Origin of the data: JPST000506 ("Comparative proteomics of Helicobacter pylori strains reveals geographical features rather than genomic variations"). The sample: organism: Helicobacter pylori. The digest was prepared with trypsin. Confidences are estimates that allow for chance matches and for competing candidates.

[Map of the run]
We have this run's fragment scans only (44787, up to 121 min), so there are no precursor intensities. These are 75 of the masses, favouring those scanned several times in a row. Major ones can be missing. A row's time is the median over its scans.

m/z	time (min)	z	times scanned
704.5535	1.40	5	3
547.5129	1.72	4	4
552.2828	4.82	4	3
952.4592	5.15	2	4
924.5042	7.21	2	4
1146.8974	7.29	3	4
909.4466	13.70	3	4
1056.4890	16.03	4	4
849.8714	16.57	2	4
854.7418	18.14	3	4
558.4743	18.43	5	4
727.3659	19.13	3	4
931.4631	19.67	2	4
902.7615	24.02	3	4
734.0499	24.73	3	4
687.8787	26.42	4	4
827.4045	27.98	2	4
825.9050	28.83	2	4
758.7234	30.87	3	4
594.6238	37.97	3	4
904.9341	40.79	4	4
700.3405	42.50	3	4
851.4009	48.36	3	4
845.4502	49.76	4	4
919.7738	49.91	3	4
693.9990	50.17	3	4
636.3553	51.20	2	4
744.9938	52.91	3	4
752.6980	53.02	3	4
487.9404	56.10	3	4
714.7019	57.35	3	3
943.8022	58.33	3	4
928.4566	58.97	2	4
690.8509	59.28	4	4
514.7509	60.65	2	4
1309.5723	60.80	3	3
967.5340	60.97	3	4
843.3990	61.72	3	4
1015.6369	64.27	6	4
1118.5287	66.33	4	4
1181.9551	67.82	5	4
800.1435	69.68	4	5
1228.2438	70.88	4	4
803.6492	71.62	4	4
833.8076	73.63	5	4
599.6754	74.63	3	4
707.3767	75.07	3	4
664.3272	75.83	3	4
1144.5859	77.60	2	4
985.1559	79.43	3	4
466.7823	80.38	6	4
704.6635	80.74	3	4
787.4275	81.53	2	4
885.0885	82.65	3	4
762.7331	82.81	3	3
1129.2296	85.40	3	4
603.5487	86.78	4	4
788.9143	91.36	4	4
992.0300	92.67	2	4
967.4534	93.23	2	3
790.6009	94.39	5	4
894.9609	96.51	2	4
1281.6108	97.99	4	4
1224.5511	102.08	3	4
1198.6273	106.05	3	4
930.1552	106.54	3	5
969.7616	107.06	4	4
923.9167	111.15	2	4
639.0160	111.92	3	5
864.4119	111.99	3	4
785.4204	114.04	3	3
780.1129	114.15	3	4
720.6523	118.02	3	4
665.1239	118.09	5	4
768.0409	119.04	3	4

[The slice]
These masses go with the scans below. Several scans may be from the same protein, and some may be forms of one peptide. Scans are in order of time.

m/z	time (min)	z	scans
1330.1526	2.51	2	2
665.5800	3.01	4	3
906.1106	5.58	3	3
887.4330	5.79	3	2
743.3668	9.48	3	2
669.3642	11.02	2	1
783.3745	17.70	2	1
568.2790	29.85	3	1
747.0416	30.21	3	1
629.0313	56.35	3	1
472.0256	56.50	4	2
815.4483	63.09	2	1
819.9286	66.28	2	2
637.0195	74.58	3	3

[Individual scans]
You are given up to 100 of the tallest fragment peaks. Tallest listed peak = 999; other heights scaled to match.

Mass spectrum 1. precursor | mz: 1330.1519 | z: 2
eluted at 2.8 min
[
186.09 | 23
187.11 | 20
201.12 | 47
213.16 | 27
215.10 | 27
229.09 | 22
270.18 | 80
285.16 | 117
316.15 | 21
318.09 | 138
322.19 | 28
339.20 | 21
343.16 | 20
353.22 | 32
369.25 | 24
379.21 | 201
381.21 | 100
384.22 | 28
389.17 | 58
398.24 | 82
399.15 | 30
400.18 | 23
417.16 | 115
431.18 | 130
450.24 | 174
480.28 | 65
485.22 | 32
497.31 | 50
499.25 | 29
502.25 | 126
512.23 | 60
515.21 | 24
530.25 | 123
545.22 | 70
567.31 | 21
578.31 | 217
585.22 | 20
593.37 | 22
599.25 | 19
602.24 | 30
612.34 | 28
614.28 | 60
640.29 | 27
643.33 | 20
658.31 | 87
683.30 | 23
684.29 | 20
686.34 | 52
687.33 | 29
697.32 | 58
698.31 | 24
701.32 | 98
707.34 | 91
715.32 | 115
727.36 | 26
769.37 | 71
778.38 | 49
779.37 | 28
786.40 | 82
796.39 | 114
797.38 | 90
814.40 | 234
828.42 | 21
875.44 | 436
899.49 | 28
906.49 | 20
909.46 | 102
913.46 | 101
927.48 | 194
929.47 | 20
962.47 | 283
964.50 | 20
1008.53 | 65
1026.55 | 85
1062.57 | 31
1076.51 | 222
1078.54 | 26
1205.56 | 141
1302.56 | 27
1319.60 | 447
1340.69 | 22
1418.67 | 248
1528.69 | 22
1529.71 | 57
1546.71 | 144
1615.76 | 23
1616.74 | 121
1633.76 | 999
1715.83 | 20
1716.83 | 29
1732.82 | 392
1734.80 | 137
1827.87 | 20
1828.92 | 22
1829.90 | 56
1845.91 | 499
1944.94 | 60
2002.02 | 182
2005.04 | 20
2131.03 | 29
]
Marked peaks: {"322.19": "y2 +FR", "379.21": "y3 +G", "450.24": "y4 +A", "578.31": "y5 +Q", "707.34": "y6 +E", "778.38": "y7 +A", "875.44": "y8 +P", "962.47": "y9 +S", "1076.51": "y10 +N", "1205.56": "y11 +E", "1319.60": "y12 +N", "1418.67": "y13 +V", "1546.71": "y14 +Q", "1633.76": "y15 +S", "1732.82": "y16 +V", "1845.91": "y17 +L", "2002.02": "y19 +GV", "201.12": "b2 +LS", "316.15": "b3 +D", "431.18": "b4 +D", "530.25": "b5 +V", "658.31": "b6 +Q", "715.32": "b7 +G", "814.40": "b8 +V", "927.48": "b9 +L", "1026.55": "b10 +V", "1340.69": "b13 +SQV", "1302.56": "y12-NH3", "701.32": "y13-NH3^2", "1529.71": "y14-NH3", "1615.76": "y15-H2O", "1616.74": "y15-NH3", "512.23": "b5-H2O", "640.29": "b6-H2O", "697.32": "b7-H2O", "796.39": "b8-H2O", "909.46": "b9-H2O", "1008.53": "b10-H2O", "502.25": "a5", "687.33": "a7", "786.40": "a8", "899.49": "a9", "186.09": "internal QG", "187.11": "internal VS", "213.16": "internal VL", "215.10": "internal DV", "270.18": "internal GVL", "285.16": "internal VQG", "318.09": "internal SDD", "343.16": "internal DVQ", "369.25": "internal GVLV", "384.22": "internal VQGV", "398.24": "internal QGVL", "400.18": "internal DVQG", "417.16": "internal SDDV", "698.31": "b7-H2O iso1", "797.38": "b8-H2O iso1"}
First choice: LSDDVQGVLVSQVNENSPAEQAGFR
Confidence: 0.99

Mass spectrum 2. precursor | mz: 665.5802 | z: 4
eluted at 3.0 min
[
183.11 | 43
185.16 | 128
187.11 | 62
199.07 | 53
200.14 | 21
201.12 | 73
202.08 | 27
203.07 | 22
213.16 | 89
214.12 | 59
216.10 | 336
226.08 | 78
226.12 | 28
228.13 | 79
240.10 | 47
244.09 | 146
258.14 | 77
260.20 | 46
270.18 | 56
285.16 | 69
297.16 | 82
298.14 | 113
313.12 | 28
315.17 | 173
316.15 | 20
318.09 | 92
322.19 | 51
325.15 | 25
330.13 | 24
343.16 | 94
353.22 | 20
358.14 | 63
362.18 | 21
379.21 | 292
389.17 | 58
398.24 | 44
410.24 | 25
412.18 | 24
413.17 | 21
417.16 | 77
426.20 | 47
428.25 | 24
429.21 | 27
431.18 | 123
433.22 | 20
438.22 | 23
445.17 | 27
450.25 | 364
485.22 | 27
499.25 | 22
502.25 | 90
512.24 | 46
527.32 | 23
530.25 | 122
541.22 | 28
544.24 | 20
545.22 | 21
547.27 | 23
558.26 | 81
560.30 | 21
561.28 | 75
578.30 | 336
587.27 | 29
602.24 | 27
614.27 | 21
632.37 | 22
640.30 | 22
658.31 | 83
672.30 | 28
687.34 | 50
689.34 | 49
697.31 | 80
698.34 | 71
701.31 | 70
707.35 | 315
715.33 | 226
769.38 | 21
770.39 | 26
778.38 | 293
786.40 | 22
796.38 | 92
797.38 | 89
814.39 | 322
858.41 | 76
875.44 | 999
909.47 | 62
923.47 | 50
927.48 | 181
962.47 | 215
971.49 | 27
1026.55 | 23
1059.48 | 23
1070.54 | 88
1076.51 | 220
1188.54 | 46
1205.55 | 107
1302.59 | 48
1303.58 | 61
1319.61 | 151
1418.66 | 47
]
Same neutral mass as scan 1, at another charge and at about the same time. Shared peaks include that scan's y6, y7, y8, y9, y10, y11, y12 and y13.
Marked peaks: {"322.19": "y2 +FR", "379.21": "y3 +G", "450.25": "y4 +A", "578.30": "y5 +Q", "707.35": "y6 +E", "778.38": "y7 +A", "875.44": "y8 +P", "438.22": "y8^2", "962.47": "y9 +S", "1076.51": "y10 +N", "1205.55": "y11 +E", "1319.61": "y12 +N", "1418.66": "y13 +V", "923.47": "y17^2", "201.12": "b2 +LS", "431.18": "b4 +DD", "530.25": "b5 +V", "658.31": "b6 +Q", "715.33": "b7 +G", "814.39": "b8 +V", "927.48": "b9 +L", "1026.55": "b10 +V", "362.18": "y3-NH3", "433.22": "y4-NH3", "561.28": "y5-NH3", "689.34": "y6-H2O", "858.41": "y8-NH3", "1059.48": "y10-NH3", "183.11": "b2-H2O", "298.14": "b3-H2O", "413.17": "b4-H2O", "512.24": "b5-H2O", "640.30": "b6-H2O", "697.31": "b7-H2O", "796.38": "b8-H2O", "797.38": "b8-NH3", "909.47": "b9-H2O", "502.25": "a5", "687.34": "a7", "786.40": "a8", "185.16": "internal VL-CO", "187.11": "internal VS", "200.14": "internal VQ-CO", "202.08": "internal NS", "203.07": "internal SD", "213.16": "internal VL", "214.12": "internal VN", "216.10": "internal SQ", "226.08": "internal NE-H2O", "228.13": "internal VQ", "244.09": "internal NE", "270.18": "internal GVL", "285.16": "internal VQG", "297.16": "internal VSQ-H2O", "315.17": "internal VSQ", "318.09": "internal SDD", "330.13": "internal DDV", "343.16": "internal DVQ", "358.14": "internal NEN", "398.24": "internal QGVL", "417.16": "internal SDDV", "426.20": "internal PAEQ", "428.25": "internal LVSQ", "429.21": "internal SQVN", "445.17": "internal NENS"}
First choice: LSDDVQGVLVSQVNENSPAEQAGFR
Confidence: 0.99

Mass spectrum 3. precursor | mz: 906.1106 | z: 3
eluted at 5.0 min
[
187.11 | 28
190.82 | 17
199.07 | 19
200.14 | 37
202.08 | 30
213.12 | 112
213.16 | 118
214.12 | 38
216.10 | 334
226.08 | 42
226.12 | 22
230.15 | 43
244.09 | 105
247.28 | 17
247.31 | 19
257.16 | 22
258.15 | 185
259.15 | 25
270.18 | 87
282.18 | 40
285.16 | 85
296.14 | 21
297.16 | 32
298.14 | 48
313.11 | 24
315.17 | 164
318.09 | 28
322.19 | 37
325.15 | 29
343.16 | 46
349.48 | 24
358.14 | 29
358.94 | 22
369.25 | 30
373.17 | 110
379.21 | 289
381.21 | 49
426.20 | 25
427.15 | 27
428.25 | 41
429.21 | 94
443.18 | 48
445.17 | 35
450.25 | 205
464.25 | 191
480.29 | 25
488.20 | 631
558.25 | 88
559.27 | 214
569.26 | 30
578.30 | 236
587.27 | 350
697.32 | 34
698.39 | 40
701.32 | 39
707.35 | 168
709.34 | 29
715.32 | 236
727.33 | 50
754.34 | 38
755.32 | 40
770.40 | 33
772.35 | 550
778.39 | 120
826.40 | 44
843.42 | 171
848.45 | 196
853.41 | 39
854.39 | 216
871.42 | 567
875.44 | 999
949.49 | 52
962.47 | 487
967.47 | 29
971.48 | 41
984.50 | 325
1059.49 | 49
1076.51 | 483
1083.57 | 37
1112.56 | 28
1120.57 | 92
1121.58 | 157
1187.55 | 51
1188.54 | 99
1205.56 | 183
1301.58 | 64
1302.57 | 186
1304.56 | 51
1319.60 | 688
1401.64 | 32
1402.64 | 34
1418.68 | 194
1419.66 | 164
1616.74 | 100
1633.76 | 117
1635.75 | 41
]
Compared with scan 2, this peptide measures about 57.02 Da heavier. Recurring here: that scan's y6, y7, y8, y9, y10, y11, y12 and y13. Moved by the same mass: that scan's b2 to 258.15, b4 to 488.20, b5 to 587.27, b6 to 715.32, b7 to 772.35.
Marked peaks: {"322.19": "y2 +FR", "379.21": "y3 +G", "450.25": "y4 +A", "578.30": "y5 +Q", "707.35": "y6 +E", "778.39": "y7 +A", "875.44": "y8 +P", "962.47": "y9 +S", "1076.51": "y10 +N", "1205.56": "y11 +E", "1319.60": "y12 +N", "1418.68": "y13 +V", "1633.76": "y15 +SQ", "258.15": "b2 +(+57.02)-LS", "373.17": "b3 +D", "488.20": "b4 +D", "587.27": "b5 +V", "715.32": "b6 +Q", "772.35": "b7 +G", "871.42": "b8 +V", "984.50": "b9 +L", "1083.57": "b10 +V", "1059.49": "y10-NH3", "1187.55": "y11-H2O", "1188.54": "y11-NH3", "1301.58": "y12-H2O", "1302.57": "y12-NH3", "1401.64": "y13-NH3", "701.32": "y13-NH3^2", "1616.74": "y15-NH3", "569.26": "b5-H2O", "697.32": "b6-H2O", "754.34": "b7-H2O", "755.32": "b7-NH3", "853.41": "b8-H2O", "854.39": "b8-NH3", "967.47": "b9-NH3", "230.15": "a2", "559.27": "a5", "843.42": "a8", "187.11": "internal VS", "202.08": "internal NS", "213.16": "internal VL", "214.12": "internal VN", "216.10": "internal SQ", "226.08": "internal NE-H2O", "244.09": "internal NE", "270.18": "internal GVL", "285.16": "internal VQG", "297.16": "internal VSQ-H2O", "298.14": "internal PAE", "315.17": "internal VSQ", "318.09": "internal SDD", "343.16": "internal DVQ", "358.14": "internal NEN", "369.25": "internal GVLV", "426.20": "internal PAEQ", "428.25": "internal LVSQ", "429.21": "internal SQVN", "445.17": "internal NENS", "259.15": "b2 iso1", "1402.64": "y13-NH3 iso1"}
First choice: (+57.02)-LSDDVQGVLVSQVNENSPAEQAGFR
Confidence: 0.70
Runners-up: another sequence or form [0.30]

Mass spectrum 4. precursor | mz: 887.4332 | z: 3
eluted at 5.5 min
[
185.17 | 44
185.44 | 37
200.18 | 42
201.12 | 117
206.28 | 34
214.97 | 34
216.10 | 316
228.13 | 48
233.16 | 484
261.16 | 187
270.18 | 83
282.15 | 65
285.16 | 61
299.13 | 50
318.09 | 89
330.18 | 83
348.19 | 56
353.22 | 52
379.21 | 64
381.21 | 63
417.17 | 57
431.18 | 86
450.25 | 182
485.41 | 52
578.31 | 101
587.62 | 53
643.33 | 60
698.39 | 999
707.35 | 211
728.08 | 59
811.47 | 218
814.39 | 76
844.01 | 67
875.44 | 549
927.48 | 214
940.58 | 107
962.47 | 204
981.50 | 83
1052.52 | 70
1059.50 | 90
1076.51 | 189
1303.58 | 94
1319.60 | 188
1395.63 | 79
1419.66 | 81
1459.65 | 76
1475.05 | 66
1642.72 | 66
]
Marked peaks: {"379.21": "y3 +GFR", "450.25": "y4 +A", "578.31": "y5 +Q", "707.35": "y6 +E", "875.44": "y8 +PA", "962.47": "y9 +S", "1076.51": "y10 +N", "1419.66": "y13 +VDE", "201.12": "b2 +LS", "431.18": "b4 +DD", "814.39": "b8", "927.48": "b9 +L", "1059.50": "y10-NH3", "270.18": "internal GVL", "285.16": "internal VQG", "318.09": "internal SDD", "417.17": "internal SDDV"}
First choice: LSDDVQGVLVSQVDENSPAEQAGFR
Confidence: 0.98

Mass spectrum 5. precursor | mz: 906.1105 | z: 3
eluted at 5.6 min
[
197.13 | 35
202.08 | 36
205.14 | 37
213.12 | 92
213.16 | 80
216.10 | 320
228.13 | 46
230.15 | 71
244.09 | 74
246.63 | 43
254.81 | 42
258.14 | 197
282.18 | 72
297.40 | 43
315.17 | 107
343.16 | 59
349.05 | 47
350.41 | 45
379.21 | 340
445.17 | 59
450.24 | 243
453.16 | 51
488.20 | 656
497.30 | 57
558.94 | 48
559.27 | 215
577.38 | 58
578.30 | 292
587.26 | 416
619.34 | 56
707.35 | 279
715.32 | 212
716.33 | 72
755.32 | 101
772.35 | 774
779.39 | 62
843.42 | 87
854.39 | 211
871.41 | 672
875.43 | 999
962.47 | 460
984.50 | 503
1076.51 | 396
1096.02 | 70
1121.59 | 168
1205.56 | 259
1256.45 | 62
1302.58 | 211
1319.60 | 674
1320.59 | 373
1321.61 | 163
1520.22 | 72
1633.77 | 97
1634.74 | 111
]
Against scan 2, this peptide measures about 57.02 Da heavier. Recurring here: that scan's y4, y5, y6, y8, y9, y10, y11 and y12. Moved by the same mass: scan 2's b2 to 258.14, b4 to 488.20, b5 to 587.26, b6 to 715.32, b7 to 772.35.
Marked peaks: {"379.21": "y3 +GFR", "450.24": "y4 +A", "578.30": "y5 +Q", "707.35": "y6 +E", "875.43": "y8 +PA", "962.47": "y9 +S", "1076.51": "y10 +N", "1205.56": "y11 +E", "1319.60": "y12 +N", "1633.77": "y15 +SQV", "258.14": "b2 +(+57.02)-LS", "488.20": "b4 +DD", "587.26": "b5 +V", "715.32": "b6 +Q", "772.35": "b7 +G", "871.41": "b8 +V", "984.50": "b9 +L", "1302.58": "y12-NH3", "755.32": "b7-NH3", "854.39": "b8-NH3", "230.15": "a2", "559.27": "a5", "843.42": "a8", "202.08": "internal NS", "213.16": "internal VL", "216.10": "internal SQ", "228.13": "internal VQ", "244.09": "internal NE", "315.17": "internal VSQ", "343.16": "internal DVQ", "445.17": "internal NENS", "716.33": "b6 iso1", "1320.59": "y12 iso1", "1321.61": "y12 iso2"}
First choice: (+57.02)-LSDDVQGVLVSQVNENSPAEQAGFR
Confidence: 0.70
Runners-up: another sequence or form [0.30]

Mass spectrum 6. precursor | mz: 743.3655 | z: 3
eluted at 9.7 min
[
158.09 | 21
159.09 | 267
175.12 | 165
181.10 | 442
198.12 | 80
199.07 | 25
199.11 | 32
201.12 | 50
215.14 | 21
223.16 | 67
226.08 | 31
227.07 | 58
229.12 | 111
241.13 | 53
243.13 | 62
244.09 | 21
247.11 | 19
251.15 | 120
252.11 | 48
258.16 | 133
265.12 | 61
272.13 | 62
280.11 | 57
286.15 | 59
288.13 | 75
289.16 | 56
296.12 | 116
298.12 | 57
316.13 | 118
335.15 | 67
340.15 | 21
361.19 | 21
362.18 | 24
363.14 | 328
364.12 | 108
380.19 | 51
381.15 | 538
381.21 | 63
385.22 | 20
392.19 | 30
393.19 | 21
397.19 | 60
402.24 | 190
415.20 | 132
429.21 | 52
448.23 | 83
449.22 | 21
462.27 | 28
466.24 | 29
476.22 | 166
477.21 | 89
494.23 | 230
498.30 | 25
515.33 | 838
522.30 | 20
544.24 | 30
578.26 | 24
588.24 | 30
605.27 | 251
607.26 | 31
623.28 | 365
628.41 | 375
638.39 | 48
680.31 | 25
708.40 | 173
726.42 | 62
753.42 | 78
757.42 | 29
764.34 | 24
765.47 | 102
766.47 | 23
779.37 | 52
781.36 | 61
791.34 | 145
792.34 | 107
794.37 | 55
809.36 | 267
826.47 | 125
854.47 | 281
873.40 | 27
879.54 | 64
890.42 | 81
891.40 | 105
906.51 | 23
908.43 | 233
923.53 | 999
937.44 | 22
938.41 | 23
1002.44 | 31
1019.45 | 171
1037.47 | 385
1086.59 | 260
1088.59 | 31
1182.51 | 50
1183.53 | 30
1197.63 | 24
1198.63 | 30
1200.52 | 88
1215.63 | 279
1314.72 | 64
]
Marked peaks: {"175.12": "y1 +R", "402.24": "y3 +QV", "515.33": "y4 +L", "628.41": "y5 +L", "158.09": "y1-NH3", "385.22": "y3-NH3", "498.30": "y4-NH3"}
First choice: FNEEGAYPQFLSC(+57.02)GLLQVR
Confidence: 0.75
Runners-up: another sequence or form [0.25]

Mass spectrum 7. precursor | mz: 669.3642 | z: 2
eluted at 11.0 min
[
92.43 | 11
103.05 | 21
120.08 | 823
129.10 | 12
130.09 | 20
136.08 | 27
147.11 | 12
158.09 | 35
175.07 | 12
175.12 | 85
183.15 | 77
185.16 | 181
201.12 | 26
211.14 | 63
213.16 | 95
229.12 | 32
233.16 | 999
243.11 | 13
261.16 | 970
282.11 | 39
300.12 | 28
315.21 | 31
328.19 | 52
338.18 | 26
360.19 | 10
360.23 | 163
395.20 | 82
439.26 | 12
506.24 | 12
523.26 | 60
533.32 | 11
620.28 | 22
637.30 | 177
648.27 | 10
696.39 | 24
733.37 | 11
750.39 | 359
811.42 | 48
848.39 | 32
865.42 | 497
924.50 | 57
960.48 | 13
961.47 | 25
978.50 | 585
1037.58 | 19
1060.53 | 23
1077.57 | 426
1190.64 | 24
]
Marked peaks: {"175.12": "y1 +R", "338.18": "y2 +Y", "395.20": "y3 +G", "523.26": "y4 +Q", "637.30": "y5 +N", "750.39": "y6 +L", "865.42": "y7 +D", "978.50": "y8 +L", "1077.57": "y9 +V", "1190.64": "y10 +L", "261.16": "b2 +FL", "360.23": "b3 +V", "158.09": "y1-NH3", "506.24": "y4-NH3", "620.28": "y5-NH3", "733.37": "y6-NH3", "848.39": "y7-NH3", "961.47": "y8-NH3", "233.16": "a2", "185.16": "internal LV-CO", "201.12": "internal LD-CO", "213.16": "internal LV", "229.12": "internal LD", "243.11": "internal NQ", "328.19": "internal VLD", "120.08": "imm F", "136.08": "imm Y"}
First choice: FLVLDLNQGYR
Confidence: 0.99

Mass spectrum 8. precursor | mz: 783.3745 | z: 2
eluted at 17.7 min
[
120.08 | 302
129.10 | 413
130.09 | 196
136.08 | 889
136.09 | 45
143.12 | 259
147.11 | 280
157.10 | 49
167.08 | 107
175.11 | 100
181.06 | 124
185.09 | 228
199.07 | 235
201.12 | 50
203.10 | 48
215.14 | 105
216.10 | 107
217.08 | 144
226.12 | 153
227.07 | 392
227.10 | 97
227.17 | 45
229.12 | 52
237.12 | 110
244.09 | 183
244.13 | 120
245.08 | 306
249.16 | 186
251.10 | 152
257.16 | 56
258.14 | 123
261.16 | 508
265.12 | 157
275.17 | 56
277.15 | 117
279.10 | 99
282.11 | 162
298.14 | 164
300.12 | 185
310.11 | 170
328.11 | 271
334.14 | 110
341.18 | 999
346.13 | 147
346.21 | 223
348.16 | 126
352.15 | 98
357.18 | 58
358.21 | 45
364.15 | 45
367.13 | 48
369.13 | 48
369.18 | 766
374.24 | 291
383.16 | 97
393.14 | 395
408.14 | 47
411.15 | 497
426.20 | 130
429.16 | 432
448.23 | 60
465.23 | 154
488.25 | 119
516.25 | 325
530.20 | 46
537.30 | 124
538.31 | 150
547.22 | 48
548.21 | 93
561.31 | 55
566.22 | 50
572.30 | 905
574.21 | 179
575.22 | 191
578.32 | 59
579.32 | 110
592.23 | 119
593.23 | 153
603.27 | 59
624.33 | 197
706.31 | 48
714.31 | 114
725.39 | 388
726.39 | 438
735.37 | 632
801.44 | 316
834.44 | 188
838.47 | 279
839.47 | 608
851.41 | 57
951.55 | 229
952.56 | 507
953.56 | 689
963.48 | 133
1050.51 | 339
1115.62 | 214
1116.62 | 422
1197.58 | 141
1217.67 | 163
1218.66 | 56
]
Marked peaks: {"147.11": "y1 +K", "275.17": "y2 +Q", "346.21": "y3 +A", "572.30": "y5 +PE", "735.37": "y6 +Y", "834.44": "y7 +V", "963.48": "y8 +E", "1050.51": "y9 +S", "1197.58": "y10 +F", "199.07": "b2 +(-17.03)-QS", "369.18": "b4 +GI", "516.25": "b5 +F", "603.27": "b6 +S", "129.10": "y1-H2O", "130.09": "y1-NH3", "257.16": "y2-H2O", "258.14": "y2-NH3", "181.06": "b2-H2O", "352.15": "b4-NH3", "714.31": "b7-H2O", "341.18": "a4", "488.25": "a5", "298.14": "internal PEA", "364.15": "internal FSE", "426.20": "internal PEAQ", "120.08": "imm F", "136.08": "imm Y"}
First choice: (-17.03)-QSGIFSEVYPEAQK
Confidence: 0.99

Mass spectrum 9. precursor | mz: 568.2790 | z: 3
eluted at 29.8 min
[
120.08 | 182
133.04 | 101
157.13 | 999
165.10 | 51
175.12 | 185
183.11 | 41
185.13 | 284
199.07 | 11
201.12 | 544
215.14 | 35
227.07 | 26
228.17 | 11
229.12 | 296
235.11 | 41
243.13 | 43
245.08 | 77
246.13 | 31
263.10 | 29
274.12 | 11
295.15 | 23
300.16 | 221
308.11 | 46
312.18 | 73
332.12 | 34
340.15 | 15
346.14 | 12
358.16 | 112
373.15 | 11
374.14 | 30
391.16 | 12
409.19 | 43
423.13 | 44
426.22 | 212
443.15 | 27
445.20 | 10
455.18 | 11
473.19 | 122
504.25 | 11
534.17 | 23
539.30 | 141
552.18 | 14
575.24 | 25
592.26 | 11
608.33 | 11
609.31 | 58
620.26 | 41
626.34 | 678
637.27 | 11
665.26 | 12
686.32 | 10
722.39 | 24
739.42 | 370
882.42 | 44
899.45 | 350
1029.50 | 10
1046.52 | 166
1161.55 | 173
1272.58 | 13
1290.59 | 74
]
Marked peaks: {"175.12": "y1 +R", "312.18": "y2 +H", "426.22": "y3 +N", "539.30": "y4 +I", "626.34": "y5 +S", "739.42": "y6 +I", "899.45": "y7 +C(+57.02)", "1046.52": "y8 +F", "1161.55": "y9 +D", "1290.59": "y10 +E", "185.13": "b2 +AL", "300.16": "b3 +D", "295.15": "y2-NH3", "409.19": "y3-NH3", "608.33": "y5-H2O", "609.31": "y5-NH3", "722.39": "y6-NH3", "882.42": "y7-NH3", "1029.50": "y8-NH3", "1272.58": "y10-H2O", "157.13": "a2", "183.11": "internal IS-H2O", "201.12": "internal IS", "215.14": "internal LE-CO", "227.07": "internal ED-H2O", "229.12": "internal LD", "235.11": "internal DF-CO", "243.13": "internal LE", "245.08": "internal ED", "246.13": "internal C(+57.02)I-CO", "263.10": "internal DF", "274.12": "internal C(+57.02)I", "308.11": "internal FC(+57.02)", "340.15": "internal DLE-H2O", "358.16": "internal DLE", "423.13": "internal DFC(+57.02)", "473.19": "internal DLED", "552.18": "internal EDFC(+57.02)", "120.08": "imm F", "133.04": "imm C(cam)"}
First choice: ALDLEDFC(+57.02)ISINHR
Confidence: 0.99

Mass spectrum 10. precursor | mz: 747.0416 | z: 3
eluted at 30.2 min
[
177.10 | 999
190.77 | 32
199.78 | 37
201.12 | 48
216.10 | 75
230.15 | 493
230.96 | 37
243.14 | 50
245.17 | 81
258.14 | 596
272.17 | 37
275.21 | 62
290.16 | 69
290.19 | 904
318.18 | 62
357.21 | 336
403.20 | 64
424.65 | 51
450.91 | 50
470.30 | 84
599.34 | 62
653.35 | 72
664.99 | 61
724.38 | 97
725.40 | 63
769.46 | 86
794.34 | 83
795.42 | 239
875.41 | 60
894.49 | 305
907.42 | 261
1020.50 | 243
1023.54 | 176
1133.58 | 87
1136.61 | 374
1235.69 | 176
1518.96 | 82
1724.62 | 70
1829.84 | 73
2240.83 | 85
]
Marked peaks: none
First choice: unidentified

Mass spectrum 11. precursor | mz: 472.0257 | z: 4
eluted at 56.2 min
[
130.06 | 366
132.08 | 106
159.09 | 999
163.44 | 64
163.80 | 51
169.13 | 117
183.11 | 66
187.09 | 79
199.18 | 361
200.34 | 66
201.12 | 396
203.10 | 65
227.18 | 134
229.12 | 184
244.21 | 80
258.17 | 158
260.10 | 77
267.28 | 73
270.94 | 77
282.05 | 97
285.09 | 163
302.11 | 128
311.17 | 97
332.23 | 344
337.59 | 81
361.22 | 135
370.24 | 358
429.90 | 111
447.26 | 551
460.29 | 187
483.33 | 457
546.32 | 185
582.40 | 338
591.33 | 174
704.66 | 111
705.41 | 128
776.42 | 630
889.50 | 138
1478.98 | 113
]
Marked peaks: {"332.23": "y3 +GKK", "447.26": "y4 +N(+0.98)", "546.32": "y5 +V", "776.42": "y7 +TE", "889.50": "y8 +I", "370.24": "b4", "483.33": "b5 +L", "582.40": "b6 +V", "183.11": "b2-NH3", "199.18": "internal IL-CO", "201.12": "internal DL-CO", "227.18": "internal IL", "229.12": "internal DL", "302.11": "internal WD", "159.09": "imm W"}
First choice: KAGILVWDLITEVN(+0.98)GKK
Confidence: 0.98

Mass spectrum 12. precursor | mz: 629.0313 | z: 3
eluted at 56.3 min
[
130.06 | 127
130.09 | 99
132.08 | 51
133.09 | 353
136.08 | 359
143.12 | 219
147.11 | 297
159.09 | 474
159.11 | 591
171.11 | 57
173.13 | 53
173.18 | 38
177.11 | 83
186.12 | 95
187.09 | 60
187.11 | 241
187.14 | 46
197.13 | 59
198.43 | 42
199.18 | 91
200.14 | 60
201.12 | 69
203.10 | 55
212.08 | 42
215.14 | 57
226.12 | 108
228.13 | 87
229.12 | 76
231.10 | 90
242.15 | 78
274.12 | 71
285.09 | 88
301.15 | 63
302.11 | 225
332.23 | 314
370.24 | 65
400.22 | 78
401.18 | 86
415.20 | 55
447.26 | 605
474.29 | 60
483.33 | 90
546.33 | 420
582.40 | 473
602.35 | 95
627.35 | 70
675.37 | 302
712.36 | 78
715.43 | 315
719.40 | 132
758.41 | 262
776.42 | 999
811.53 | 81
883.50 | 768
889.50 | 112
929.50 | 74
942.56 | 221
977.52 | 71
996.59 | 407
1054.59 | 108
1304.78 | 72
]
The same neutral mass as scan 11, at another charge and at about the same time. Recurring here: that scan's b4, b5, b6, y3, y4, y5, y7 and y8.
Marked peaks: {"147.11": "y1 +K", "332.23": "y3 +GK", "447.26": "y4 +N(+0.98)", "546.33": "y5 +V", "675.37": "y6 +E", "776.42": "y7 +T", "889.50": "y8 +I", "200.14": "b2 +KA", "370.24": "b4 +GI", "483.33": "b5 +L", "582.40": "b6 +V", "883.50": "b8 +WD", "996.59": "b9 +L", "130.09": "y1-NH3", "177.11": "b4-NH3^2", "143.12": "internal GI-CO", "171.11": "internal GI", "186.12": "internal GK", "187.14": "internal IT-CO", "197.13": "internal IT-H2O", "201.12": "internal DL-CO", "203.10": "internal TE-CO", "215.14": "internal IT", "229.12": "internal DL", "231.10": "internal TE", "242.15": "internal AGI", "274.12": "internal WD-CO", "301.15": "internal N(+0.98)GK", "302.11": "internal WD", "400.22": "internal VN(+0.98)GK", "401.18": "internal VWD", "415.20": "internal WDL", "159.09": "imm W"}
First choice: KAGILVWDLITEVN(+0.98)GKK
Confidence: 0.98

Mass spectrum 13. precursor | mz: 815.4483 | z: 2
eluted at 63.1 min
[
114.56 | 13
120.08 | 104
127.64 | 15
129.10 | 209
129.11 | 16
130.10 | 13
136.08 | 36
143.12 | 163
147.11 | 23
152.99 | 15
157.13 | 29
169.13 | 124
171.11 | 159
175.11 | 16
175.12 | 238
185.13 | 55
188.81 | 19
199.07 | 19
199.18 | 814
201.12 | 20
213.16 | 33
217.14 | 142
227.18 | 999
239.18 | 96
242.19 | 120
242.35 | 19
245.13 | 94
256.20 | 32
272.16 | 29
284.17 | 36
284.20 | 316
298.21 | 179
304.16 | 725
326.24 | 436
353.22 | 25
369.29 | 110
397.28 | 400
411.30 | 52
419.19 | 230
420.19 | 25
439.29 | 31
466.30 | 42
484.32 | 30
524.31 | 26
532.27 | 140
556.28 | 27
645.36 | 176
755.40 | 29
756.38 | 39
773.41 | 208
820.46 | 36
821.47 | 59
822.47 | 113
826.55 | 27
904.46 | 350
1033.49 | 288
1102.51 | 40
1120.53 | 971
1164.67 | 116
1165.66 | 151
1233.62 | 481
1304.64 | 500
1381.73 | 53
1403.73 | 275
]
Marked peaks: {"175.12": "y1 +R", "304.16": "y2 +E", "419.19": "y3 +D", "532.27": "y4 +L", "645.36": "y5 +L", "773.41": "y6 +Q", "904.46": "y7 +M", "1033.49": "y8 +E", "1120.53": "y9 +S", "1233.62": "y10 +L", "1304.64": "y11 +A", "1403.73": "y12 +V", "227.18": "b2 +LI", "326.24": "b3 +V", "397.28": "b4 +A", "755.40": "y6-H2O", "756.38": "y6-NH3", "1102.51": "y9-H2O", "199.18": "a2", "369.29": "a4", "143.12": "internal VA-CO", "157.13": "internal AL-CO", "171.11": "internal VA", "185.13": "internal AL", "201.12": "internal LS", "213.16": "internal IV", "272.16": "internal ALS", "284.20": "internal IVA", "420.19": "y3 iso1"}
First choice: LIVALSEMQLLDER
Confidence: 0.99

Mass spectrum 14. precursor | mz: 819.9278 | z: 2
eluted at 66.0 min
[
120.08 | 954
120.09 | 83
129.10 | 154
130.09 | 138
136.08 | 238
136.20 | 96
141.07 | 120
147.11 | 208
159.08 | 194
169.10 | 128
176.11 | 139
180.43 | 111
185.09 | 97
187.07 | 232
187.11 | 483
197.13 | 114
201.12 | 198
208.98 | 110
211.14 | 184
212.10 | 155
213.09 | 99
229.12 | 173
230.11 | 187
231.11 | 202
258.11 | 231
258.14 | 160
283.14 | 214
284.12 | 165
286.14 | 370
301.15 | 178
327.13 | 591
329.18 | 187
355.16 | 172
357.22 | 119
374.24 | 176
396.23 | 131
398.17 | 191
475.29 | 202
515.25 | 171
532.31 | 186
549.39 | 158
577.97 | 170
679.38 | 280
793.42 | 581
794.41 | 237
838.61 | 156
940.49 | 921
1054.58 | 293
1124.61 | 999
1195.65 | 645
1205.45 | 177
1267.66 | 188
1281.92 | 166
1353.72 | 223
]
Marked peaks: {"147.11": "y1 +K", "374.24": "y3 +NL", "475.29": "y4 +T", "532.31": "y5 +G", "679.38": "y6 +F", "793.42": "y7 +N", "940.49": "y8 +F", "1124.61": "y10 +AL", "1195.65": "y11 +A", "1353.72": "y13 +SA", "187.07": "b2 +AD", "286.14": "b3 +V", "515.25": "b6 +SAA", "129.10": "y1-H2O", "130.09": "y1-NH3", "357.22": "y3-NH3", "355.16": "b4-H2O", "159.08": "a2", "258.14": "a3", "169.10": "internal VS-H2O", "187.11": "internal VS", "212.10": "internal SAA-H2O", "230.11": "internal SAA", "301.15": "internal SAAA", "329.18": "internal TNL", "120.08": "imm F"}
First choice: ADVSAAALFNFGTNLK
Confidence: 0.99

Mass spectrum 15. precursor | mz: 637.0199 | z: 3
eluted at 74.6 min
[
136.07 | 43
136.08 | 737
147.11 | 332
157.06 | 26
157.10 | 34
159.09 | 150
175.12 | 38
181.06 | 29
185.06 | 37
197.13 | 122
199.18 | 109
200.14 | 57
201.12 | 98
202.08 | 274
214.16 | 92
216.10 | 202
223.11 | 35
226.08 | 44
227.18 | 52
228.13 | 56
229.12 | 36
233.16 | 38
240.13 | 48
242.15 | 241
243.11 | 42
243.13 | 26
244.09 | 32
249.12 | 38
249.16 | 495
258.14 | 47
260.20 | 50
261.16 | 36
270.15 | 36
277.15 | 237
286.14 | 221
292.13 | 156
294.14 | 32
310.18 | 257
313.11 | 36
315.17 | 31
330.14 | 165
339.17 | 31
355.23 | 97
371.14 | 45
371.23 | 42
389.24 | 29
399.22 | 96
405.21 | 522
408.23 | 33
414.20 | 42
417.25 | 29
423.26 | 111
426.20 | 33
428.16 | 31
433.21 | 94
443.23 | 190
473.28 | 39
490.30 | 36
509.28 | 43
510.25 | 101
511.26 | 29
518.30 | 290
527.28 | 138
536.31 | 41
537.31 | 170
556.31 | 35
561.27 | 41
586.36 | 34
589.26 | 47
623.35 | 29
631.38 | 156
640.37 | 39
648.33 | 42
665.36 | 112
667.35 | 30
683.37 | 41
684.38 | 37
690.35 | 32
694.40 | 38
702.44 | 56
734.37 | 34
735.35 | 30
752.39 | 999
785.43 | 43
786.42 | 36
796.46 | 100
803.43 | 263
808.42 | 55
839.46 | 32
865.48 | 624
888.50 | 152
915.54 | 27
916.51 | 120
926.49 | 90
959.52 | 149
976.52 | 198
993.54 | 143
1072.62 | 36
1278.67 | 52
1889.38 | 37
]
Marked peaks: {"147.11": "y1 +K", "310.18": "y2 +Y", "423.26": "y3 +L", "537.31": "y4 +N", "665.36": "y5 +Q", "752.39": "y6 +S", "865.48": "y7 +I", "993.54": "y8 +Q", "1278.67": "y11 +GDL", "277.15": "b2 +LY", "405.21": "b3 +Q", "518.30": "b4 +L", "631.38": "b5 +L", "803.43": "b7 +GD", "916.51": "b8 +L", "648.33": "y5-NH3", "976.52": "y8-NH3", "249.16": "a2", "490.30": "a4", "199.18": "internal LL-CO", "200.14": "internal NL-CO", "201.12": "internal IS", "214.16": "internal QL-CO", "216.10": "internal SQ", "227.18": "internal LL", "228.13": "internal NL", "229.12": "internal DL", "242.15": "internal QL", "243.11": "internal QN", "286.14": "internal LGD", "292.13": "internal YQ", "330.14": "internal SQN", "355.23": "internal QLL", "399.22": "internal LLGD", "414.20": "internal GDLQ", "443.23": "internal ISQN", "136.08": "imm Y"}
First choice: LYQLLGDLQISQNLYK
Confidence: 0.99

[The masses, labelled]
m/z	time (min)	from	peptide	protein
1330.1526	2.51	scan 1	LSDDVQGVLVSQVNENSPAEQAGFR	Do family serine endopeptidase (A0AAP9ADB9)
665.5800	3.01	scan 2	LSDDVQGVLVSQVNENSPAEQAGFR	Do family serine endopeptidase (A0AAP9ADB9)
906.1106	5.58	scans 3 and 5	(+57.02)-LSDDVQGVLVSQVNENSPAEQAGFR (uncertain)	Do family serine endopeptidase (A0AAP9ADB9), if the peptide is right
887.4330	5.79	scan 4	LSDDVQGVLVSQVDENSPAEQAGFR	Do family serine endopeptidase (A0AAP9ADB9) (or a close relative)
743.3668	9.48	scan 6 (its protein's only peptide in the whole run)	FNEEGAYPQFLSC(+57.02)GLLQVR (uncertain)	Putative (Q9ZMZ9), if the peptide is right (rests on one peptide)
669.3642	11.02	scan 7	FLVLDLNQGYR	Do family serine endopeptidase (A0AAP9ADB9)
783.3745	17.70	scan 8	(-17.03)-QSGIFSEVYPEAQK	hisS
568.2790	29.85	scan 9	ALDLEDFC(+57.02)ISINHR	a variant or close relative of hisS
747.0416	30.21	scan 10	unknown	-
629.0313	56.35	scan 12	KAGILVWDLITEVN(+0.98)GKK	Do family serine endopeptidase (A0AAP9ADB9)
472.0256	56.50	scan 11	KAGILVWDLITEVN(+0.98)GKK	Do family serine endopeptidase (A0AAP9ADB9)
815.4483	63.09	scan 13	LIVALSEMQLLDER	hisS
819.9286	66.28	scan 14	ADVSAAALFNFGTNLK	a variant or close relative of Bifunctional metallophosphatase/5'-nucleotidase (A0AB74KS00)
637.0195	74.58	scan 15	LYQLLGDLQISQNLYK	hisS

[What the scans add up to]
- Scans 1, 2, 4, 7, 11 and 12: 4 peptides of Do family serine endopeptidase (RGC53_04820, A0AAP9ADB9). These scans cover residues 311-327, 404-428 and 461-471 of its 476 residues. 1 of the peptides could also come from a close relative. Scans 3 and 5 may belong here too.
- Scans 8, 9, 13 and 15: 4 peptides of Histidine--tRNA ligase (hisS, P56455) or of its close relatives.